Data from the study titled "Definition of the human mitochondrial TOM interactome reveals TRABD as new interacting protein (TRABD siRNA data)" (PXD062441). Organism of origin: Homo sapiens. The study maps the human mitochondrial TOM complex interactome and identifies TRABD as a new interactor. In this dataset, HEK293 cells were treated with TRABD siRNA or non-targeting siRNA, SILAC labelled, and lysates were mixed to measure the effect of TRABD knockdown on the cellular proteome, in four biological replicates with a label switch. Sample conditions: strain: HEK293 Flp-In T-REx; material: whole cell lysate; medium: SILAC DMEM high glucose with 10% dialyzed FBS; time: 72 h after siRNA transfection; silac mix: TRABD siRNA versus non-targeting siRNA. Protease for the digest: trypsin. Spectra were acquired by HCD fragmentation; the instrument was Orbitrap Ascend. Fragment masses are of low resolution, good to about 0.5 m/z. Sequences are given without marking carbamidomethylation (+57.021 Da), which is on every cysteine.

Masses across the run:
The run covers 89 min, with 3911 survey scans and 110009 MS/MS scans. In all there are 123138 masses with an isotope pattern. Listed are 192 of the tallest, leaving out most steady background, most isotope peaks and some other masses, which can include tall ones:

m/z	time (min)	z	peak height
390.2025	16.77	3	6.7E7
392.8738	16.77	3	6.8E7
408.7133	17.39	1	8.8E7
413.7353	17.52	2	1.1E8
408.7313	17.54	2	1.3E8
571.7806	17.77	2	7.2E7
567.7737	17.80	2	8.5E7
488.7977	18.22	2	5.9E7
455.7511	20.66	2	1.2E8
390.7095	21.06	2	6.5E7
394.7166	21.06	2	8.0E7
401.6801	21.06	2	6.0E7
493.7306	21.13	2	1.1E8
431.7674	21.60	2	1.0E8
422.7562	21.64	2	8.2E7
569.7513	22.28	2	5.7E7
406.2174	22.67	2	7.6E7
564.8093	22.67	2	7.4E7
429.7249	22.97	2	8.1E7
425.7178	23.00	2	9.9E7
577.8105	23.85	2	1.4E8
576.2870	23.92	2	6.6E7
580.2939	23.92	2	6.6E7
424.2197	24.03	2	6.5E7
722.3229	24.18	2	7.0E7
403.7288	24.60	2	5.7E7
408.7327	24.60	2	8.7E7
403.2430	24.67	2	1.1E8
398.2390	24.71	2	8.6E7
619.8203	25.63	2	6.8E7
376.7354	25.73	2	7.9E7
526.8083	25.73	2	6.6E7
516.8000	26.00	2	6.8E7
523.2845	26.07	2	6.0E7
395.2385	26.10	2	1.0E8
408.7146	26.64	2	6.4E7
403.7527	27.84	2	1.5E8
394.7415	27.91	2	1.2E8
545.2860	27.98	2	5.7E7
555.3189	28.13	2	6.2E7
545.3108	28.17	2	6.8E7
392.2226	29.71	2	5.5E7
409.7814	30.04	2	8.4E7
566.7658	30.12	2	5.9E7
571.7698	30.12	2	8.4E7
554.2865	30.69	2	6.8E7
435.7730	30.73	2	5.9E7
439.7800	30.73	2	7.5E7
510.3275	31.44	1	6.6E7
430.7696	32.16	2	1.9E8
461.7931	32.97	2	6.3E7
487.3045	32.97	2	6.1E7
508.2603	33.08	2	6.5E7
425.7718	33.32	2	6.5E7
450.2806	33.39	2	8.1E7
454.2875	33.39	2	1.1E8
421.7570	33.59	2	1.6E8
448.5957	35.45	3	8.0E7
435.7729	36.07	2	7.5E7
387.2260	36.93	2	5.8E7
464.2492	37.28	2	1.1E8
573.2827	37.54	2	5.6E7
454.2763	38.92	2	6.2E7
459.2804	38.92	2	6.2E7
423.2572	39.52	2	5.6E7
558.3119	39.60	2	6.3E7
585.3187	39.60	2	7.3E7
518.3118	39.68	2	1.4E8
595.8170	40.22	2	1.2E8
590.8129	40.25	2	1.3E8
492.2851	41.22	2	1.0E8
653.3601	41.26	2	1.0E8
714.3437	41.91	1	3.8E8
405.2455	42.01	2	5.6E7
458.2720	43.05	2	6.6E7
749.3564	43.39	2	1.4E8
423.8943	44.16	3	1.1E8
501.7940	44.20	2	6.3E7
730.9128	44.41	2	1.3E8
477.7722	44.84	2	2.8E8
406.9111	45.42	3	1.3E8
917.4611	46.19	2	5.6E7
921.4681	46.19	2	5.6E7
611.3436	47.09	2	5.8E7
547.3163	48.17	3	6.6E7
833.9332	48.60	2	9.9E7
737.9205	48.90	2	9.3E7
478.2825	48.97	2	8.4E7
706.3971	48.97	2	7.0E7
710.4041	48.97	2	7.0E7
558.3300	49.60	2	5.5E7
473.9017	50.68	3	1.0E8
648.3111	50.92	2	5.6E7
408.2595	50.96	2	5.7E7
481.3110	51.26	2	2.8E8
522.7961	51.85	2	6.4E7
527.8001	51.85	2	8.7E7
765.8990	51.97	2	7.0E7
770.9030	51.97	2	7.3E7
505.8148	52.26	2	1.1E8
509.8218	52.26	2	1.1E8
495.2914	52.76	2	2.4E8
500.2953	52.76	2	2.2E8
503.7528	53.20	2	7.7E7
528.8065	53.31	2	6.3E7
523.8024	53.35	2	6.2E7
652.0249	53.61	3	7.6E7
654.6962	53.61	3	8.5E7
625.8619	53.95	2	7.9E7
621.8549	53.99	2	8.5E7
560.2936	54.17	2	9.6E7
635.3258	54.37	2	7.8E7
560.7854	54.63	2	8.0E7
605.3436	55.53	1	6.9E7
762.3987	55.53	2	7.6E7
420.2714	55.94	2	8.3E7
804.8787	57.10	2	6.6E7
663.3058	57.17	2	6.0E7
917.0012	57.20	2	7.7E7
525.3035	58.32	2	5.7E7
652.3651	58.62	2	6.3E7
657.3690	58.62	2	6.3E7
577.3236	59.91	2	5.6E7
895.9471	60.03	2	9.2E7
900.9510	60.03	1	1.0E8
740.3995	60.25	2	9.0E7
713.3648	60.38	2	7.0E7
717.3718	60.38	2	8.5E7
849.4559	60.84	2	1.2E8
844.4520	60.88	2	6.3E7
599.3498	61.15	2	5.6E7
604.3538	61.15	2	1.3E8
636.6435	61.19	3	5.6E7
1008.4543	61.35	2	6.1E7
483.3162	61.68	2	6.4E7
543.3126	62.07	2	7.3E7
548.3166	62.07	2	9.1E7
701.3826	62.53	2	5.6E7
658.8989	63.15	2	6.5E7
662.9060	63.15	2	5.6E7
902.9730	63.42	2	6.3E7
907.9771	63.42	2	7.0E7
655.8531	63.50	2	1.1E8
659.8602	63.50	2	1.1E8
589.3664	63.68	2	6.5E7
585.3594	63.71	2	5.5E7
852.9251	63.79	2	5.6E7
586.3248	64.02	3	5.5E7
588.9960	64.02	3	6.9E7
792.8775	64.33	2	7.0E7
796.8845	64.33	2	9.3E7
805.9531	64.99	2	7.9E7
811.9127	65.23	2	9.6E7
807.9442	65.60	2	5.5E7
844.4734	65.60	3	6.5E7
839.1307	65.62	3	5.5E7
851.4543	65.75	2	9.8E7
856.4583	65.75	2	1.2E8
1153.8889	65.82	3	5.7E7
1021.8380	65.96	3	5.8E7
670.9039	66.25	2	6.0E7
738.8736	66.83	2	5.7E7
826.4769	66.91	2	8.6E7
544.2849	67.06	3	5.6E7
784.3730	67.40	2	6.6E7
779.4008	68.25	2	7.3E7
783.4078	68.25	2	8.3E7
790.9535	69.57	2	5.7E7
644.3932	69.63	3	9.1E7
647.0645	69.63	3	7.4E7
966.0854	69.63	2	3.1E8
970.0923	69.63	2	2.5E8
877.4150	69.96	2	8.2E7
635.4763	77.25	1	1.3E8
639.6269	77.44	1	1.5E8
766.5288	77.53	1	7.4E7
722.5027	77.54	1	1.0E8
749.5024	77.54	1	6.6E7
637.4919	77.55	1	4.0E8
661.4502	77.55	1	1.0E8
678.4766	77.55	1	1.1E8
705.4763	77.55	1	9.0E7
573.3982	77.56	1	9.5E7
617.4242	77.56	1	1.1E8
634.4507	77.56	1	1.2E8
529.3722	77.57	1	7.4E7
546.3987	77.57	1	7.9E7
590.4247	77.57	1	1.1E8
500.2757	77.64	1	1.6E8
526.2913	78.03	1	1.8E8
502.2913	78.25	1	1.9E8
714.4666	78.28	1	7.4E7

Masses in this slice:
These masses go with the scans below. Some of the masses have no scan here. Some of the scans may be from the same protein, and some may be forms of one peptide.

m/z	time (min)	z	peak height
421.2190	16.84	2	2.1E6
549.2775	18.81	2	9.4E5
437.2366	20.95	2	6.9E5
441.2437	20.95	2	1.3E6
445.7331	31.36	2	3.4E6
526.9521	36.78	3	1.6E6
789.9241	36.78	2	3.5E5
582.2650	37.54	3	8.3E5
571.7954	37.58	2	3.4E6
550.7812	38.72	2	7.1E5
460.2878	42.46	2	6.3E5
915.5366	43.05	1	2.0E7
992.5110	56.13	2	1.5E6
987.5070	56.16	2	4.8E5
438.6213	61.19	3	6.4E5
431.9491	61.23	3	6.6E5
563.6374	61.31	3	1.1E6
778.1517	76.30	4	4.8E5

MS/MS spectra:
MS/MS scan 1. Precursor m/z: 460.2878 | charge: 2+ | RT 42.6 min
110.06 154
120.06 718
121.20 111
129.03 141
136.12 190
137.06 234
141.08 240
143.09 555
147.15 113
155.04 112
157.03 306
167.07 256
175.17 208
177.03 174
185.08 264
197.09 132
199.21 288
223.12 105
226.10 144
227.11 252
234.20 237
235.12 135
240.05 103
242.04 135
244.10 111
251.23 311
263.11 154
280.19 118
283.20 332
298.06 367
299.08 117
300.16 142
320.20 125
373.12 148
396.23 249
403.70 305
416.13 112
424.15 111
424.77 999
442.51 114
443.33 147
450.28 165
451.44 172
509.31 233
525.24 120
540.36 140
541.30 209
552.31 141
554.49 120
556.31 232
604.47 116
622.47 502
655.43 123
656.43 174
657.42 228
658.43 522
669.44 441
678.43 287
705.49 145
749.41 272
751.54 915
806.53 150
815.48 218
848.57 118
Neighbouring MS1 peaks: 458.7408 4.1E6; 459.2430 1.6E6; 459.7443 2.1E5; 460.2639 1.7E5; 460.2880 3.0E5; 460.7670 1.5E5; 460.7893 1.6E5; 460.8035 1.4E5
Fragment annotation: y1 +K(+8) at 155.04, y2 +A at 226.10, y3 +G at 283.20, y4 +L at 396.23, y5 +L at 509.31, y6 +L at 622.47, y7 +E at 751.54, y8 +P at 848.57, y8²⁺ at 424.77, b3 +APE at 298.06, y1-H2O at 137.06, b3-H2O at 280.19, a2 at 141.08, prec-H2O²⁺ at 451.44
Hits:
  APELLLGAK(+8) (prob. 0.99)
Source protein: Cyclin-dependent kinase 11B (CDK11B, P21127) (or a close relative)

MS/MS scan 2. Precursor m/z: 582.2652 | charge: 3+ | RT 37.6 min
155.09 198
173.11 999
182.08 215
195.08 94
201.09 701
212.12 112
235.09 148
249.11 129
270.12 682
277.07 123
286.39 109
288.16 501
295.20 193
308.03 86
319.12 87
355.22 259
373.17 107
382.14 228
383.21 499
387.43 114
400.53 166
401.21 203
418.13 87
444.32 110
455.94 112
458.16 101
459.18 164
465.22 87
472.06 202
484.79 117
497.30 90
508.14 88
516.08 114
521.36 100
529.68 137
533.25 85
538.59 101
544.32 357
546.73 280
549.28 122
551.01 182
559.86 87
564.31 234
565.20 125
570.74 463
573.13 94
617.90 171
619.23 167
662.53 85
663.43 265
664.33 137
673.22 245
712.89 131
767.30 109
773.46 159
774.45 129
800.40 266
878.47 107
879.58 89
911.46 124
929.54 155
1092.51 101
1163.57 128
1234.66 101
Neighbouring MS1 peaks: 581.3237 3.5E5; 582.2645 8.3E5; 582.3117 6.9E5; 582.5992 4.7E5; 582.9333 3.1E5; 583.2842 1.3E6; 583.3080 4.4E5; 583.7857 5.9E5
Fragment annotation: y1 +K(+8) at 155.09, y3 +TM at 387.43, y5 +FE at 663.43, y6 +H at 800.40, y7 +E at 929.54, y7²⁺ at 465.22, y8 +Y at 1092.51, y8²⁺ at 546.73, y9 +A at 1163.57, y10 +A at 1234.66, y10²⁺ at 617.90, y13²⁺ +GNQ at 767.30, y14³⁺ +P at 544.32, b2 +NP at 212.12, b4 +GN at 383.21, b2-NH3 at 195.08, b6-H2O at 564.31, a4 at 355.22, y5 13C at 664.33
Hits:
  NPGNQAAYEHFETMK(+8) (prob. 0.99)
Source protein: Vinculin (VCL, P18206)

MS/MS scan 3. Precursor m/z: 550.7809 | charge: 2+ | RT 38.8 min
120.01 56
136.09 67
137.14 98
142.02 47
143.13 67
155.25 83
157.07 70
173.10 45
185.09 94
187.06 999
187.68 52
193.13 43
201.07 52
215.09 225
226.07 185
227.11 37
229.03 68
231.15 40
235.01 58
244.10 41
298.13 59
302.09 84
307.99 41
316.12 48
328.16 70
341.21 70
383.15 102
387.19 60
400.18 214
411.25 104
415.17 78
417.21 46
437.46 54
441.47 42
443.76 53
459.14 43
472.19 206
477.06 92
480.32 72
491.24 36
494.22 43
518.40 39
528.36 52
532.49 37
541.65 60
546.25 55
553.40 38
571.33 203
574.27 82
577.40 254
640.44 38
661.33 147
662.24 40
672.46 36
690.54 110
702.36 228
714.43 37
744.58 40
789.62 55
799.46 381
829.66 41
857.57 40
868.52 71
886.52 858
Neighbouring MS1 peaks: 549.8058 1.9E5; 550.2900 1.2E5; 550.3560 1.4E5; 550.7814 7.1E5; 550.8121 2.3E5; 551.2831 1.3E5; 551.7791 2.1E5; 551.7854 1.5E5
Fragment annotation: y1 +K(+8) at 155.25, y2 +A at 226.07, y3 +D at 341.21, y4 +M at 472.19, y5 +V at 571.33, y6 +M at 702.36, y7 +P at 799.46, y7²⁺ at 400.18, y8 +S at 886.52, b2 +TI at 215.09, b3 +S at 302.09, y1-H2O at 137.14, y5-H2O at 553.40, y8-H2O at 868.52, a2 at 187.06
Hits:
  TISPMVMDAK(+8) (prob. 0.99)
Source protein: Vinculin (VCL, P18206)

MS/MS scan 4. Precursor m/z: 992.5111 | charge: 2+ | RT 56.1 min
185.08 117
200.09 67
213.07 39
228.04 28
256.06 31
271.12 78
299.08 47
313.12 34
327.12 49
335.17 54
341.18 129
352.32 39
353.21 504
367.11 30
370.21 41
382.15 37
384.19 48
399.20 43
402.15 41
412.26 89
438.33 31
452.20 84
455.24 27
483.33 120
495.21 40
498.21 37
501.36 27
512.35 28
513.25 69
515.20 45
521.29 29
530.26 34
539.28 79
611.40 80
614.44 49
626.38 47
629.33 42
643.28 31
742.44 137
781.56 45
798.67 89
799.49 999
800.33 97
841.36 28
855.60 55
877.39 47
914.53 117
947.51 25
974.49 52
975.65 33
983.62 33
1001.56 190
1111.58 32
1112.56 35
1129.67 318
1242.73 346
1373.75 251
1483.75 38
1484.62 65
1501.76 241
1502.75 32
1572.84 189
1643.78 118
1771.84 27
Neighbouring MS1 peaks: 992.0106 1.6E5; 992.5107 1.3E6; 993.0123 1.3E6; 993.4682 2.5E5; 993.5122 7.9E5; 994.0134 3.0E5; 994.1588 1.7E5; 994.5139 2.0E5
Fragment annotation: y1 +R(+10) at 185.08, y2 +A at 256.06, y3 +P at 353.21, y4 +V at 452.20, y5 +S at 539.28, y7 +PY at 799.49, y8 +D at 914.53, y9 +S at 1001.56, y9²⁺ at 501.36, y10 +Q at 1129.67, y11 +L at 1242.73, y12 +M at 1373.75, y13 +Q at 1501.76, y14 +A at 1572.84, y15 +A at 1643.78, y16 +Q at 1771.84, b2 +LV at 213.07, b3 +Q at 341.18, b4 +A at 412.26, b5 +A at 483.33, b6 +Q at 611.40, b7 +M at 742.44, b8 +L at 855.60, y3-H2O at 335.17, y5-H2O at 521.29, y7-H2O at 781.56, y10-H2O at 1111.58, y10-NH3 at 1112.56, y13-H2O at 1483.75, a3 at 313.12, y7 13C at 800.33, y13 13C at 1502.75
Hits:
  LVQAAQMLQSDPYSVPAR(+10) (prob. 0.99)
Source protein: Vinculin (VCL, P18206)

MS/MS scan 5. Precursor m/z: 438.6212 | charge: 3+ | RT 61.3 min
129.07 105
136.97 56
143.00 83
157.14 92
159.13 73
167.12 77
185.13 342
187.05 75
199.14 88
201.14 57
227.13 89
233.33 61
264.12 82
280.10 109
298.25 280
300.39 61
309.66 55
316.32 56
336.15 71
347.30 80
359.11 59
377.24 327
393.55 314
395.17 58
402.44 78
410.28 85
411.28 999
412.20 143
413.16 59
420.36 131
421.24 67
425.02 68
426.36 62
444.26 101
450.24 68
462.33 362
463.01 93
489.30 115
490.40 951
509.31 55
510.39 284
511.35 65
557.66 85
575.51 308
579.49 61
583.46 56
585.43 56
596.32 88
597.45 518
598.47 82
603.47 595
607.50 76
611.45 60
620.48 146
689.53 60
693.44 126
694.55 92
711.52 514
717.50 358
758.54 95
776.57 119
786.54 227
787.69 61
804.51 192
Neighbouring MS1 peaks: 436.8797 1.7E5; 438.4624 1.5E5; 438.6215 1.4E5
Fragment annotation: y1 +R(+10) at 185.13, y2 +L at 298.25, y3 +L at 411.28, y4 +V at 510.39, y5 +S at 597.45, y6 +N at 711.52, b2 +R(+10)P at 264.12, b3 +L at 377.24, b4 +L at 490.40, b5 +L at 603.47, b6 +N at 717.50, b7 +S at 804.51, y1-H2O at 167.12, y6-H2O at 693.44, y6-H2O²⁺ at 347.30, b5-H2O at 585.43, b7-H2O at 786.54, a4 at 462.33, y3 13C at 412.20, y4 13C at 511.35, y5 13C at 598.47, b7-H2O 13C at 787.69
Hits:
  R(+10)PLLLNSVLLR(+10) (prob. 0.99)
Source protein: Pre-mRNA-splicing factor SYF1 (XAB2, Q9HCS7)

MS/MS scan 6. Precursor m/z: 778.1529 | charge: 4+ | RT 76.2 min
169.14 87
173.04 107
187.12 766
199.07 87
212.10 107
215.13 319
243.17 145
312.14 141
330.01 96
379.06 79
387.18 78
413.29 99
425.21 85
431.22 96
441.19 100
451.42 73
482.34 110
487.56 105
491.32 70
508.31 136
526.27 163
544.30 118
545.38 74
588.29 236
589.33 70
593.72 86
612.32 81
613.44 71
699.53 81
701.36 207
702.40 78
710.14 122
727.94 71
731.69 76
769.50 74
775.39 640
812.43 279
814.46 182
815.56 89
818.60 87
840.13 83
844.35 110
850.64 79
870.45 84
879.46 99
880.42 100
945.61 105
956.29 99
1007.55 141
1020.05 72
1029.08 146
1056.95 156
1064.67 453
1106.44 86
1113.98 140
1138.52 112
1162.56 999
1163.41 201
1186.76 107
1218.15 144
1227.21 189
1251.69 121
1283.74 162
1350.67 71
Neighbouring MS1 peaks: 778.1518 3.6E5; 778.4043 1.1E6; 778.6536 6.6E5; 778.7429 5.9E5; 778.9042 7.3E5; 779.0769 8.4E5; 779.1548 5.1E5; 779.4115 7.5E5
Fragment annotation: y2 +GK(+8) at 212.10, y6 at 612.32, y8 +EE at 870.45, y9 +H at 1007.55, y10 +M at 1138.52, y11 +I at 1251.69, y12 +V at 1350.67, y15²⁺ +SHL at 844.35, y18²⁺ +QQI at 1029.08, y19²⁺ +A at 1064.67, y19³⁺ at 710.14, y20²⁺ +V at 1113.98, y21²⁺ +P at 1162.56, y21³⁺ at 775.39, y22²⁺ +E at 1227.21, y22³⁺ at 818.60, y23²⁺ +L at 1283.74, b2 +TI at 215.13, b4 +ES at 431.22, b5 +I at 544.30, b16²⁺ at 880.42, y18-H2O²⁺ at 1020.05, y22-H2O²⁺ at 1218.15, b4-H2O at 413.29, b5-H2O at 526.27, a2 at 187.12
Hits:
  TIESILEPVAQQISHLVIMHEEGEVDGK(+8) (prob. 0.99)
Source protein: Vinculin (VCL, P18206)

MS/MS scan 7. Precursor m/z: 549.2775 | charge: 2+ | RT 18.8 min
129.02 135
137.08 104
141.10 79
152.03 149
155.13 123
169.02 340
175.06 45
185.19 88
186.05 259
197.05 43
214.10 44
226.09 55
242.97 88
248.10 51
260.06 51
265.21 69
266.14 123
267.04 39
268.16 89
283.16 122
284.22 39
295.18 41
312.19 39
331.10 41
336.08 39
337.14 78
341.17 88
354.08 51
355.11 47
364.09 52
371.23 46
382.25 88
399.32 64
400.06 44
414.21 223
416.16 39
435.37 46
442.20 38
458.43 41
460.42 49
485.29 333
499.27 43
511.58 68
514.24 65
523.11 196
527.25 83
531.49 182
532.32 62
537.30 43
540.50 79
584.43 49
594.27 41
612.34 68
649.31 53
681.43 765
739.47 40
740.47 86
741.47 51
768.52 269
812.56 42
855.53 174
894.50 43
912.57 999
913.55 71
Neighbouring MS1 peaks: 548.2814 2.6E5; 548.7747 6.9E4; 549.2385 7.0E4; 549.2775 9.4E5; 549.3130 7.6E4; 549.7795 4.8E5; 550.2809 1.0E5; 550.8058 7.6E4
Fragment annotation: y1 +K(+8) at 155.13, y2 +Q at 283.16, y3 +M at 414.21, y4 +A at 485.29, y5 +V at 584.43, y6 +P at 681.43, y6²⁺ at 341.17, y7 +S at 768.52, y8 +S at 855.53, y9 +G at 912.57, b2 +GQ at 186.05, b6 at 514.24, y1-H2O at 137.08, y2-H2O at 265.21, y2-NH3 at 266.14, y9-H2O at 894.50, b2-NH3 at 169.02, b3-NH3 at 226.09, b4-H2O at 312.19, b5-NH3 at 400.06, y9 13C at 913.55
Hits:
  GQGSSPVAMQK(+8) (prob. 0.99)
Source protein: Vinculin (VCL, P18206)

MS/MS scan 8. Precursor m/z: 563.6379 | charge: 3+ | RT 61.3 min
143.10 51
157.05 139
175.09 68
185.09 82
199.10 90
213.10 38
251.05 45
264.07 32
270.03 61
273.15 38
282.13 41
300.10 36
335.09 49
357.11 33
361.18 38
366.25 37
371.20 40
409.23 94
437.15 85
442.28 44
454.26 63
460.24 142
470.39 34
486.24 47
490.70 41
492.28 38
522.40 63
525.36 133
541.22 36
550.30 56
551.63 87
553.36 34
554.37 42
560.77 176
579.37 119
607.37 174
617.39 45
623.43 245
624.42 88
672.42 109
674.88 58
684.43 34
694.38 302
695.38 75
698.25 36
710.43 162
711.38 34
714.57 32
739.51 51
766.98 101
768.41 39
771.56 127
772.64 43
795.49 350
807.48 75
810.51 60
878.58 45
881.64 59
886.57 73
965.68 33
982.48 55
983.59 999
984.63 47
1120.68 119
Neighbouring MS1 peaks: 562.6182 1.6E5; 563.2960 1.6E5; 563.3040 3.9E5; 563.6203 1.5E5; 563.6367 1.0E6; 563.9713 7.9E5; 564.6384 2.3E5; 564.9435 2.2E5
Fragment annotation: y1 +R(+10) at 185.09, y4 +TAP at 454.26, y5 +A at 525.36, y6 +F at 672.42, y7 +V at 771.56, y8 +D at 886.57, y9 +P at 983.59, y9²⁺ at 492.28, y10 +H at 1120.68, y10²⁺ at 560.77, y11²⁺ +L at 617.39, y12²⁺ +D at 674.88, y13²⁺ +A at 710.43, y14²⁺ +L at 766.98, y15²⁺ +G at 795.49, b2 +VG at 157.05, y7 13C at 772.64, y9 13C at 984.63
Hits:
  VGLADLHPDVFATAPR(+10) (prob. 0.99)
Source protein: Large ribosomal subunit protein uL4m (MRPL4, Q9BYD3)

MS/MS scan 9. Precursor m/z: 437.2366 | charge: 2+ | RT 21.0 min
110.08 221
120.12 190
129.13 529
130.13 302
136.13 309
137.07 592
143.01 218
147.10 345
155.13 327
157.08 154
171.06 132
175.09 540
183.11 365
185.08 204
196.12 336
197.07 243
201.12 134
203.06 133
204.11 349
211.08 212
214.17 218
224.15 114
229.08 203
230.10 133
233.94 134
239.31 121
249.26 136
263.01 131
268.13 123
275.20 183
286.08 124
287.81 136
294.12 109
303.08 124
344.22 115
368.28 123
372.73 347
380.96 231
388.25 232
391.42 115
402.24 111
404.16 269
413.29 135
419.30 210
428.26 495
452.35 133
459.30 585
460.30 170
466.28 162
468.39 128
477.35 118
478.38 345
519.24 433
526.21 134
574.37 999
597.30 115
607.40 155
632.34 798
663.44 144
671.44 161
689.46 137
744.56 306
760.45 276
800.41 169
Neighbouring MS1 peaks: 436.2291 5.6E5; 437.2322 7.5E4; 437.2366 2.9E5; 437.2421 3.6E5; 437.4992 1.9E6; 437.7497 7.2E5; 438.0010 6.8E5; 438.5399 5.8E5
Fragment annotation: y1 +K at 147.10, y2 +G at 204.11, y3 +A at 275.20, y4 +E at 404.16, y5 +D at 519.24, y6 +L at 632.34, y1-H2O at 129.13, b2-H2O at 224.15, a2 at 214.17, prec-H2O²⁺ at 428.26
Hits:
  QILDEAGK (prob. 0.99)
Source protein: Vinculin (VCL, P18206)

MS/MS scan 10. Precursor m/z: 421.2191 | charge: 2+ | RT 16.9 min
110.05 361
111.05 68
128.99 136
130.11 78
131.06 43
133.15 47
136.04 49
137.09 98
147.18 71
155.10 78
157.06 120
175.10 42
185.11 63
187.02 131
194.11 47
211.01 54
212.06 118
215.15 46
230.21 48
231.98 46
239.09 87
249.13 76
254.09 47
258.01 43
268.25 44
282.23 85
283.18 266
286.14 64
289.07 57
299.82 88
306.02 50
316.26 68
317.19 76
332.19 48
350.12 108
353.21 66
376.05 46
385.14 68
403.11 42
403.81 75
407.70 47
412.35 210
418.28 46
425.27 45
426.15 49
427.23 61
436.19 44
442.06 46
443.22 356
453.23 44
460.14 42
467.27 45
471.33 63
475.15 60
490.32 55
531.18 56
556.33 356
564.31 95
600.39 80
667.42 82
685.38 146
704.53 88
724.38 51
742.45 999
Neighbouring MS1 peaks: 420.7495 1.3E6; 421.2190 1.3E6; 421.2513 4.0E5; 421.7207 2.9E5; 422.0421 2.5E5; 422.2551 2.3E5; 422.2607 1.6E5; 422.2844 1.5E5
Fragment annotation: y1 +K(+8) at 155.10, y2 +G at 212.06, y3 +A at 283.18, y4 +C at 443.22, y5 +L at 556.33, y6 +E at 685.38, y7 +G at 742.45, b2 +VG at 157.06, b3 +E at 286.14, y1-H2O at 137.09, y2-H2O at 194.11, y4-NH3 at 426.15, y6-H2O at 667.42, y7-H2O at 724.38, a2 at 128.99, prec-H2O²⁺ at 412.35
Hits:
  VGELCAGK(+8) (prob. 0.99)
Source protein: Vinculin (VCL, P18206)

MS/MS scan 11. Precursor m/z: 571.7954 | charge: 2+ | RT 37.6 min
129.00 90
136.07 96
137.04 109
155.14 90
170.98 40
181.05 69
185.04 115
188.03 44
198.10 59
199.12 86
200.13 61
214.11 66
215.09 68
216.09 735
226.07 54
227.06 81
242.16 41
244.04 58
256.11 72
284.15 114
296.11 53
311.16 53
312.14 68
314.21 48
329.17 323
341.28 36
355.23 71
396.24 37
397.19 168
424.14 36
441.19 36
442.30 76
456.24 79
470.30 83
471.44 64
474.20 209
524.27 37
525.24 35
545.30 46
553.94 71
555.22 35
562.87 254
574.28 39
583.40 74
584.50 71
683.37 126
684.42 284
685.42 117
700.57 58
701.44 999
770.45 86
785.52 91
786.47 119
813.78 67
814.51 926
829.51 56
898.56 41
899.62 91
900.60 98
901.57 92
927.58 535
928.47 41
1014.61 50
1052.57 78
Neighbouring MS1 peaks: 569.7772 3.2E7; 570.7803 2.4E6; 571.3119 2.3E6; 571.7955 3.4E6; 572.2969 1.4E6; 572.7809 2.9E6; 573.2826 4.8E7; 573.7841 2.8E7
Fragment annotation: y1 +R(+10) at 185.04, y2 +E at 314.21, y3 +C at 474.20, y5 +QV at 701.44, y6 +L at 814.51, y7 +L at 927.58, b2 +TN at 216.09, b3 +L at 329.17, b4 +L at 442.30, b7 +QVC at 829.51, y2-H2O at 296.11, y3-H2O at 456.24, y4-H2O at 555.22, y5-H2O at 683.37, y5-NH3 at 684.42, b2-H2O at 198.10, b2-NH3 at 199.12, b3-H2O at 311.16, b3-NH3 at 312.14, b4-H2O at 424.14, a2 at 188.03, prec-H2O²⁺ at 562.87, y5-NH3 13C at 685.42, y7 13C at 928.47
Hits:
  TNLLQVCER(+10) (prob. 0.99)
Source protein: Vinculin (VCL, P18206)

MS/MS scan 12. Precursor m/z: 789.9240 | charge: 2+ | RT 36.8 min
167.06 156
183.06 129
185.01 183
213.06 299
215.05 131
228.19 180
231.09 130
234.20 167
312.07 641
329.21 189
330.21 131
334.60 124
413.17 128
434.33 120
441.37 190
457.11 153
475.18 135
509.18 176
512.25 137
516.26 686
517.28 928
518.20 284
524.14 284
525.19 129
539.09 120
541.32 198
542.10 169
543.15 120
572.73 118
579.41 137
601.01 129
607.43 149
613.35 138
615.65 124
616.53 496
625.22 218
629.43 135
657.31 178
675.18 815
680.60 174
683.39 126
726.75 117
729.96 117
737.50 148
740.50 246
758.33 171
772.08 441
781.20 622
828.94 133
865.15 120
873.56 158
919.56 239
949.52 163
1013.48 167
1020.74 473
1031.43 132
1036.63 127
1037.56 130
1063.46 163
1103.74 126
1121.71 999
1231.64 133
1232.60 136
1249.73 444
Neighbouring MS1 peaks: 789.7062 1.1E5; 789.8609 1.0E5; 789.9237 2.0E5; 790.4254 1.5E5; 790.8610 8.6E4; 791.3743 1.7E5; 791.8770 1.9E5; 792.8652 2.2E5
Fragment annotation: y1 +R(+10) at 185.01, y3 +LK(+8) at 434.33, y7 at 919.56, y8 +T at 1020.74, y9 +T at 1121.71, y10 +Q at 1249.73, y11²⁺ +V at 675.18, b2 +ET at 231.09, y1-H2O at 167.06, y9-H2O at 1103.74, y10-H2O²⁺ at 616.53, b2-H2O at 213.06, b3-H2O at 312.07, b4-NH3 at 441.37, b5-H2O at 541.32, prec-H2O²⁺ at 781.20
Hits:
  ETVQTTEDQILK(+8)R(+10) (prob. 0.99)
Source protein: Vinculin (VCL, P18206)

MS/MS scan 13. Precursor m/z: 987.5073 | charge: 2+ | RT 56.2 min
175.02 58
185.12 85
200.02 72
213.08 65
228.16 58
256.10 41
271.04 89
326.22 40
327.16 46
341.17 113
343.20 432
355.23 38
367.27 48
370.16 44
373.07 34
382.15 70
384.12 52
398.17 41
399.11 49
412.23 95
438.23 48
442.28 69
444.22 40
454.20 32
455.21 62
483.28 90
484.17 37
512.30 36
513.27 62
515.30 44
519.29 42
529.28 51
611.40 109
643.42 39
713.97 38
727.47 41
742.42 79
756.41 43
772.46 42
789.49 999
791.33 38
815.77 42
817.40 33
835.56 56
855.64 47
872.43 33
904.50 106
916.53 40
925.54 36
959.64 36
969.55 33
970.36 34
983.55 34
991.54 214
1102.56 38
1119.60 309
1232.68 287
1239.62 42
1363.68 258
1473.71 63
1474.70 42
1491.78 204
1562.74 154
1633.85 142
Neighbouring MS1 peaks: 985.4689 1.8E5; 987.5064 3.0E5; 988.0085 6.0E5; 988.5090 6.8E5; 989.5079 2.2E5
Against scan 4, the neutral mass is about 10.01 Da lighter. The peaks in common include that scan's b2, b3, b4, b5, b6, b7 and b8. Moved by the same mass: scan 4's y1 to 175.02, y3 to 343.20, y4 to 442.28, y5 to 529.28, y7 to 789.49.
Fragment annotation: y1 +R at 175.02, y3 +PA at 343.20, y4 +V at 442.28, y5 +S at 529.28, y7 +PY at 789.49, y8 +D at 904.50, y9 +S at 991.54, y10 +Q at 1119.60, y11 +L at 1232.68, y12 +M at 1363.68, y13 +Q at 1491.78, y14 +A at 1562.74, y15 +A at 1633.85, y15²⁺ at 817.40, b2 +LV at 213.08, b3 +Q at 341.17, b4 +A at 412.23, b5 +A at 483.28, b6 +Q at 611.40, b7 +M at 742.42, b8 +L at 855.64, b9 +Q at 983.55, y2-H2O at 228.16, y3-NH3 at 326.22, y5-NH3 at 512.30, y7-NH3 at 772.46, y10-NH3 at 1102.56, y13-H2O at 1473.71, a2 at 185.12, b5 13C at 484.17
Hits:
  LVQAAQMLQSDPYSVPAR (prob. 0.99)
Source protein: Vinculin (VCL, P18206)

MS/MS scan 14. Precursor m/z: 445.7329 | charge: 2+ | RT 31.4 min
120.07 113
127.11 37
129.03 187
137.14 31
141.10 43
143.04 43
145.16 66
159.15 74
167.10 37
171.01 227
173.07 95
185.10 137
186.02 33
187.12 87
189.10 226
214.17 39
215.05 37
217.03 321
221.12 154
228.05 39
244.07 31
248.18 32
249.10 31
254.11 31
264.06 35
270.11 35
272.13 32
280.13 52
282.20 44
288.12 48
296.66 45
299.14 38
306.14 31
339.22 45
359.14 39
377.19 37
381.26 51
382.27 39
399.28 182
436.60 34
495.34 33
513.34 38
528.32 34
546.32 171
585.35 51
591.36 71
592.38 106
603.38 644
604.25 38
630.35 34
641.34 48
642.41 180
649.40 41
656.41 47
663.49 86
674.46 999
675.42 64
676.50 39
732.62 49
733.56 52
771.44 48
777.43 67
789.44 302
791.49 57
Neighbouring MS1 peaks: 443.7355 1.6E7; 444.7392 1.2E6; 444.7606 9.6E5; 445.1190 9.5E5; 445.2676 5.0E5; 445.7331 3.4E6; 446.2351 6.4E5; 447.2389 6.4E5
Fragment annotation: y1 +R(+10) at 185.10, y3 +TL at 399.28, y4 +F at 546.32, y5 +G at 603.38, y6 +A at 674.46, y7 +D at 789.44, b2 +TD at 217.03, b3 +A at 288.12, y1-H2O at 167.10, y3-H2O at 381.26, y4-H2O at 528.32, y5-H2O at 585.35, y6-H2O at 656.41, y7-H2O at 771.44, b3-H2O at 270.11, a2 at 189.10, imm F at 120.07, y5 13C at 604.25, y6 13C at 675.42
Hits:
  TDAGFTLR(+10) (prob. 0.99)
Source protein: Vinculin (VCL, P18206)

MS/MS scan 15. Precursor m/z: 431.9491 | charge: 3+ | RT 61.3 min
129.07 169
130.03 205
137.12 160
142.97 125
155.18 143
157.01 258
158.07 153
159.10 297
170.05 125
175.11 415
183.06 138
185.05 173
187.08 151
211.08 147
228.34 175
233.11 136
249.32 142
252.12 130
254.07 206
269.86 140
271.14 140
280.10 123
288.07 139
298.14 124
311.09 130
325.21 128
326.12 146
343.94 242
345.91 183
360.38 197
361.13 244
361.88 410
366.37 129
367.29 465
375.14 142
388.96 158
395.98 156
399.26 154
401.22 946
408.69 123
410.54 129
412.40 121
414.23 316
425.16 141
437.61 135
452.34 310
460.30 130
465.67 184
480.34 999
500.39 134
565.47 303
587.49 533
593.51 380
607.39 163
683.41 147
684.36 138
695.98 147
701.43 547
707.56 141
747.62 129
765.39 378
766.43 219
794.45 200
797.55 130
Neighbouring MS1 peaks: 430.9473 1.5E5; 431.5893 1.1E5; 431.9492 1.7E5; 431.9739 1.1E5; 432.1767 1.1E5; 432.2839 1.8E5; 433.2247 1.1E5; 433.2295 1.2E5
Fragment annotation: y1 +R at 175.11, y3 +LL at 401.22, y4 +V at 500.39, y5 +S at 587.49, y6 +N at 701.43, b2 +RP at 254.07, b3 +L at 367.29, b4 +L at 480.34, b5 +L at 593.51, b7 +NS at 794.45, y2-NH3 at 271.14, a1 at 129.07, a4 at 452.34
Hits:
  RPLLLNSVLLR (prob. 0.99)
Source protein: Pre-mRNA-splicing factor SYF1 (XAB2, Q9HCS7)

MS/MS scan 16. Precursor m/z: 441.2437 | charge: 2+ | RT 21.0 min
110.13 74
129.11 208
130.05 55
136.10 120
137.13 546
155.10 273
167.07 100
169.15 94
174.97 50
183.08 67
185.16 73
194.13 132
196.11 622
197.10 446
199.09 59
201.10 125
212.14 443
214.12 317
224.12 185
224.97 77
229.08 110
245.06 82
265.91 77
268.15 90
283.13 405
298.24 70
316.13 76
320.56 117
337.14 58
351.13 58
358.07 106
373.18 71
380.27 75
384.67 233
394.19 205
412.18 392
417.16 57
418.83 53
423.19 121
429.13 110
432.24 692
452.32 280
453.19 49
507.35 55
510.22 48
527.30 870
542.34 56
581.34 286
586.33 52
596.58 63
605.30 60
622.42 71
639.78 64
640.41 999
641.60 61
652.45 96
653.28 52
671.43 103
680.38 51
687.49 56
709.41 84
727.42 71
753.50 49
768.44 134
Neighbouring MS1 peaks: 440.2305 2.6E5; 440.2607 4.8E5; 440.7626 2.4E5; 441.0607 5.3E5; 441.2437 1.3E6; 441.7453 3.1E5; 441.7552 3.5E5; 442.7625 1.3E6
Relative to scan 9, this peptide measures about 8.01 Da heavier. Moved by the same mass: scan 9's y1 to 155.10, y2 to 212.14, y3 to 283.13, y4 to 412.18, y5 to 527.30.
Fragment annotation: y1 +K(+8) at 155.10, y2 +G at 212.14, y3 +A at 283.13, y4 +E at 412.18, y5 +D at 527.30, y6 +L at 640.41, y7 +I at 753.50, b7 at 727.42, y1-H2O at 137.13, y2-H2O at 194.13, y4-H2O at 394.19, y5-NH3 at 510.22, b2-H2O at 224.12, b3-H2O at 337.14, b4-H2O at 452.32, b5-H2O at 581.34, b7-H2O at 709.41, a2 at 214.12, prec-H2O²⁺ at 432.24, y6 13C at 641.60
Hits:
  QILDEAGK(+8) (prob. 0.99)
Source protein: Vinculin (VCL, P18206)

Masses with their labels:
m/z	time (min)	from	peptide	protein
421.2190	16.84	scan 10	VGELCAGK(+8)	VCL
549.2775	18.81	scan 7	GQGSSPVAMQK(+8)	VCL
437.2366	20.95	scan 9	QILDEAGK	VCL
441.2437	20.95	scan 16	QILDEAGK(+8)	VCL
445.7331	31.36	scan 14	TDAGFTLR(+10)	VCL
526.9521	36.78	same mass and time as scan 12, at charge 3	ETVQTTEDQILK(+8)R(+10)	VCL
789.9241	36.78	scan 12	ETVQTTEDQILK(+8)R(+10)	VCL
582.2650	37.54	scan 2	NPGNQAAYEHFETMK(+8)	VCL
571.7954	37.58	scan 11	TNLLQVCER(+10)	VCL
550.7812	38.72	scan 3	TISPMVMDAK(+8)	VCL
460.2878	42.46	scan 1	APELLLGAK(+8)	CDK11B (or a close relative)
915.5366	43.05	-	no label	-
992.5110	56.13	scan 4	LVQAAQMLQSDPYSVPAR(+10)	VCL
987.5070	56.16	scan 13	LVQAAQMLQSDPYSVPAR	VCL
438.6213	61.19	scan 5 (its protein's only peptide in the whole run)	R(+10)PLLLNSVLLR(+10)	XAB2 (rests on one peptide)
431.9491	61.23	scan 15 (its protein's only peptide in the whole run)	RPLLLNSVLLR	XAB2 (rests on one peptide)
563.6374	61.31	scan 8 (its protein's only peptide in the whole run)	VGLADLHPDVFATAPR(+10)	MRPL4 (rests on one peptide)
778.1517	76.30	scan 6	TIESILEPVAQQISHLVIMHEEGEVDGK(+8)	VCL

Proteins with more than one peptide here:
- Scans 2, 3, 4, 6, 7, 9, 10, 11, 12, 13, 14 and 16: 10 peptides of Vinculin (VCL, P18206). These scans cover residues 8-35, 60-72, 88-105, 301-316, 342-352, 685-699, 793-802, 1047-1055 and 1118-1125 of its 1134 residues.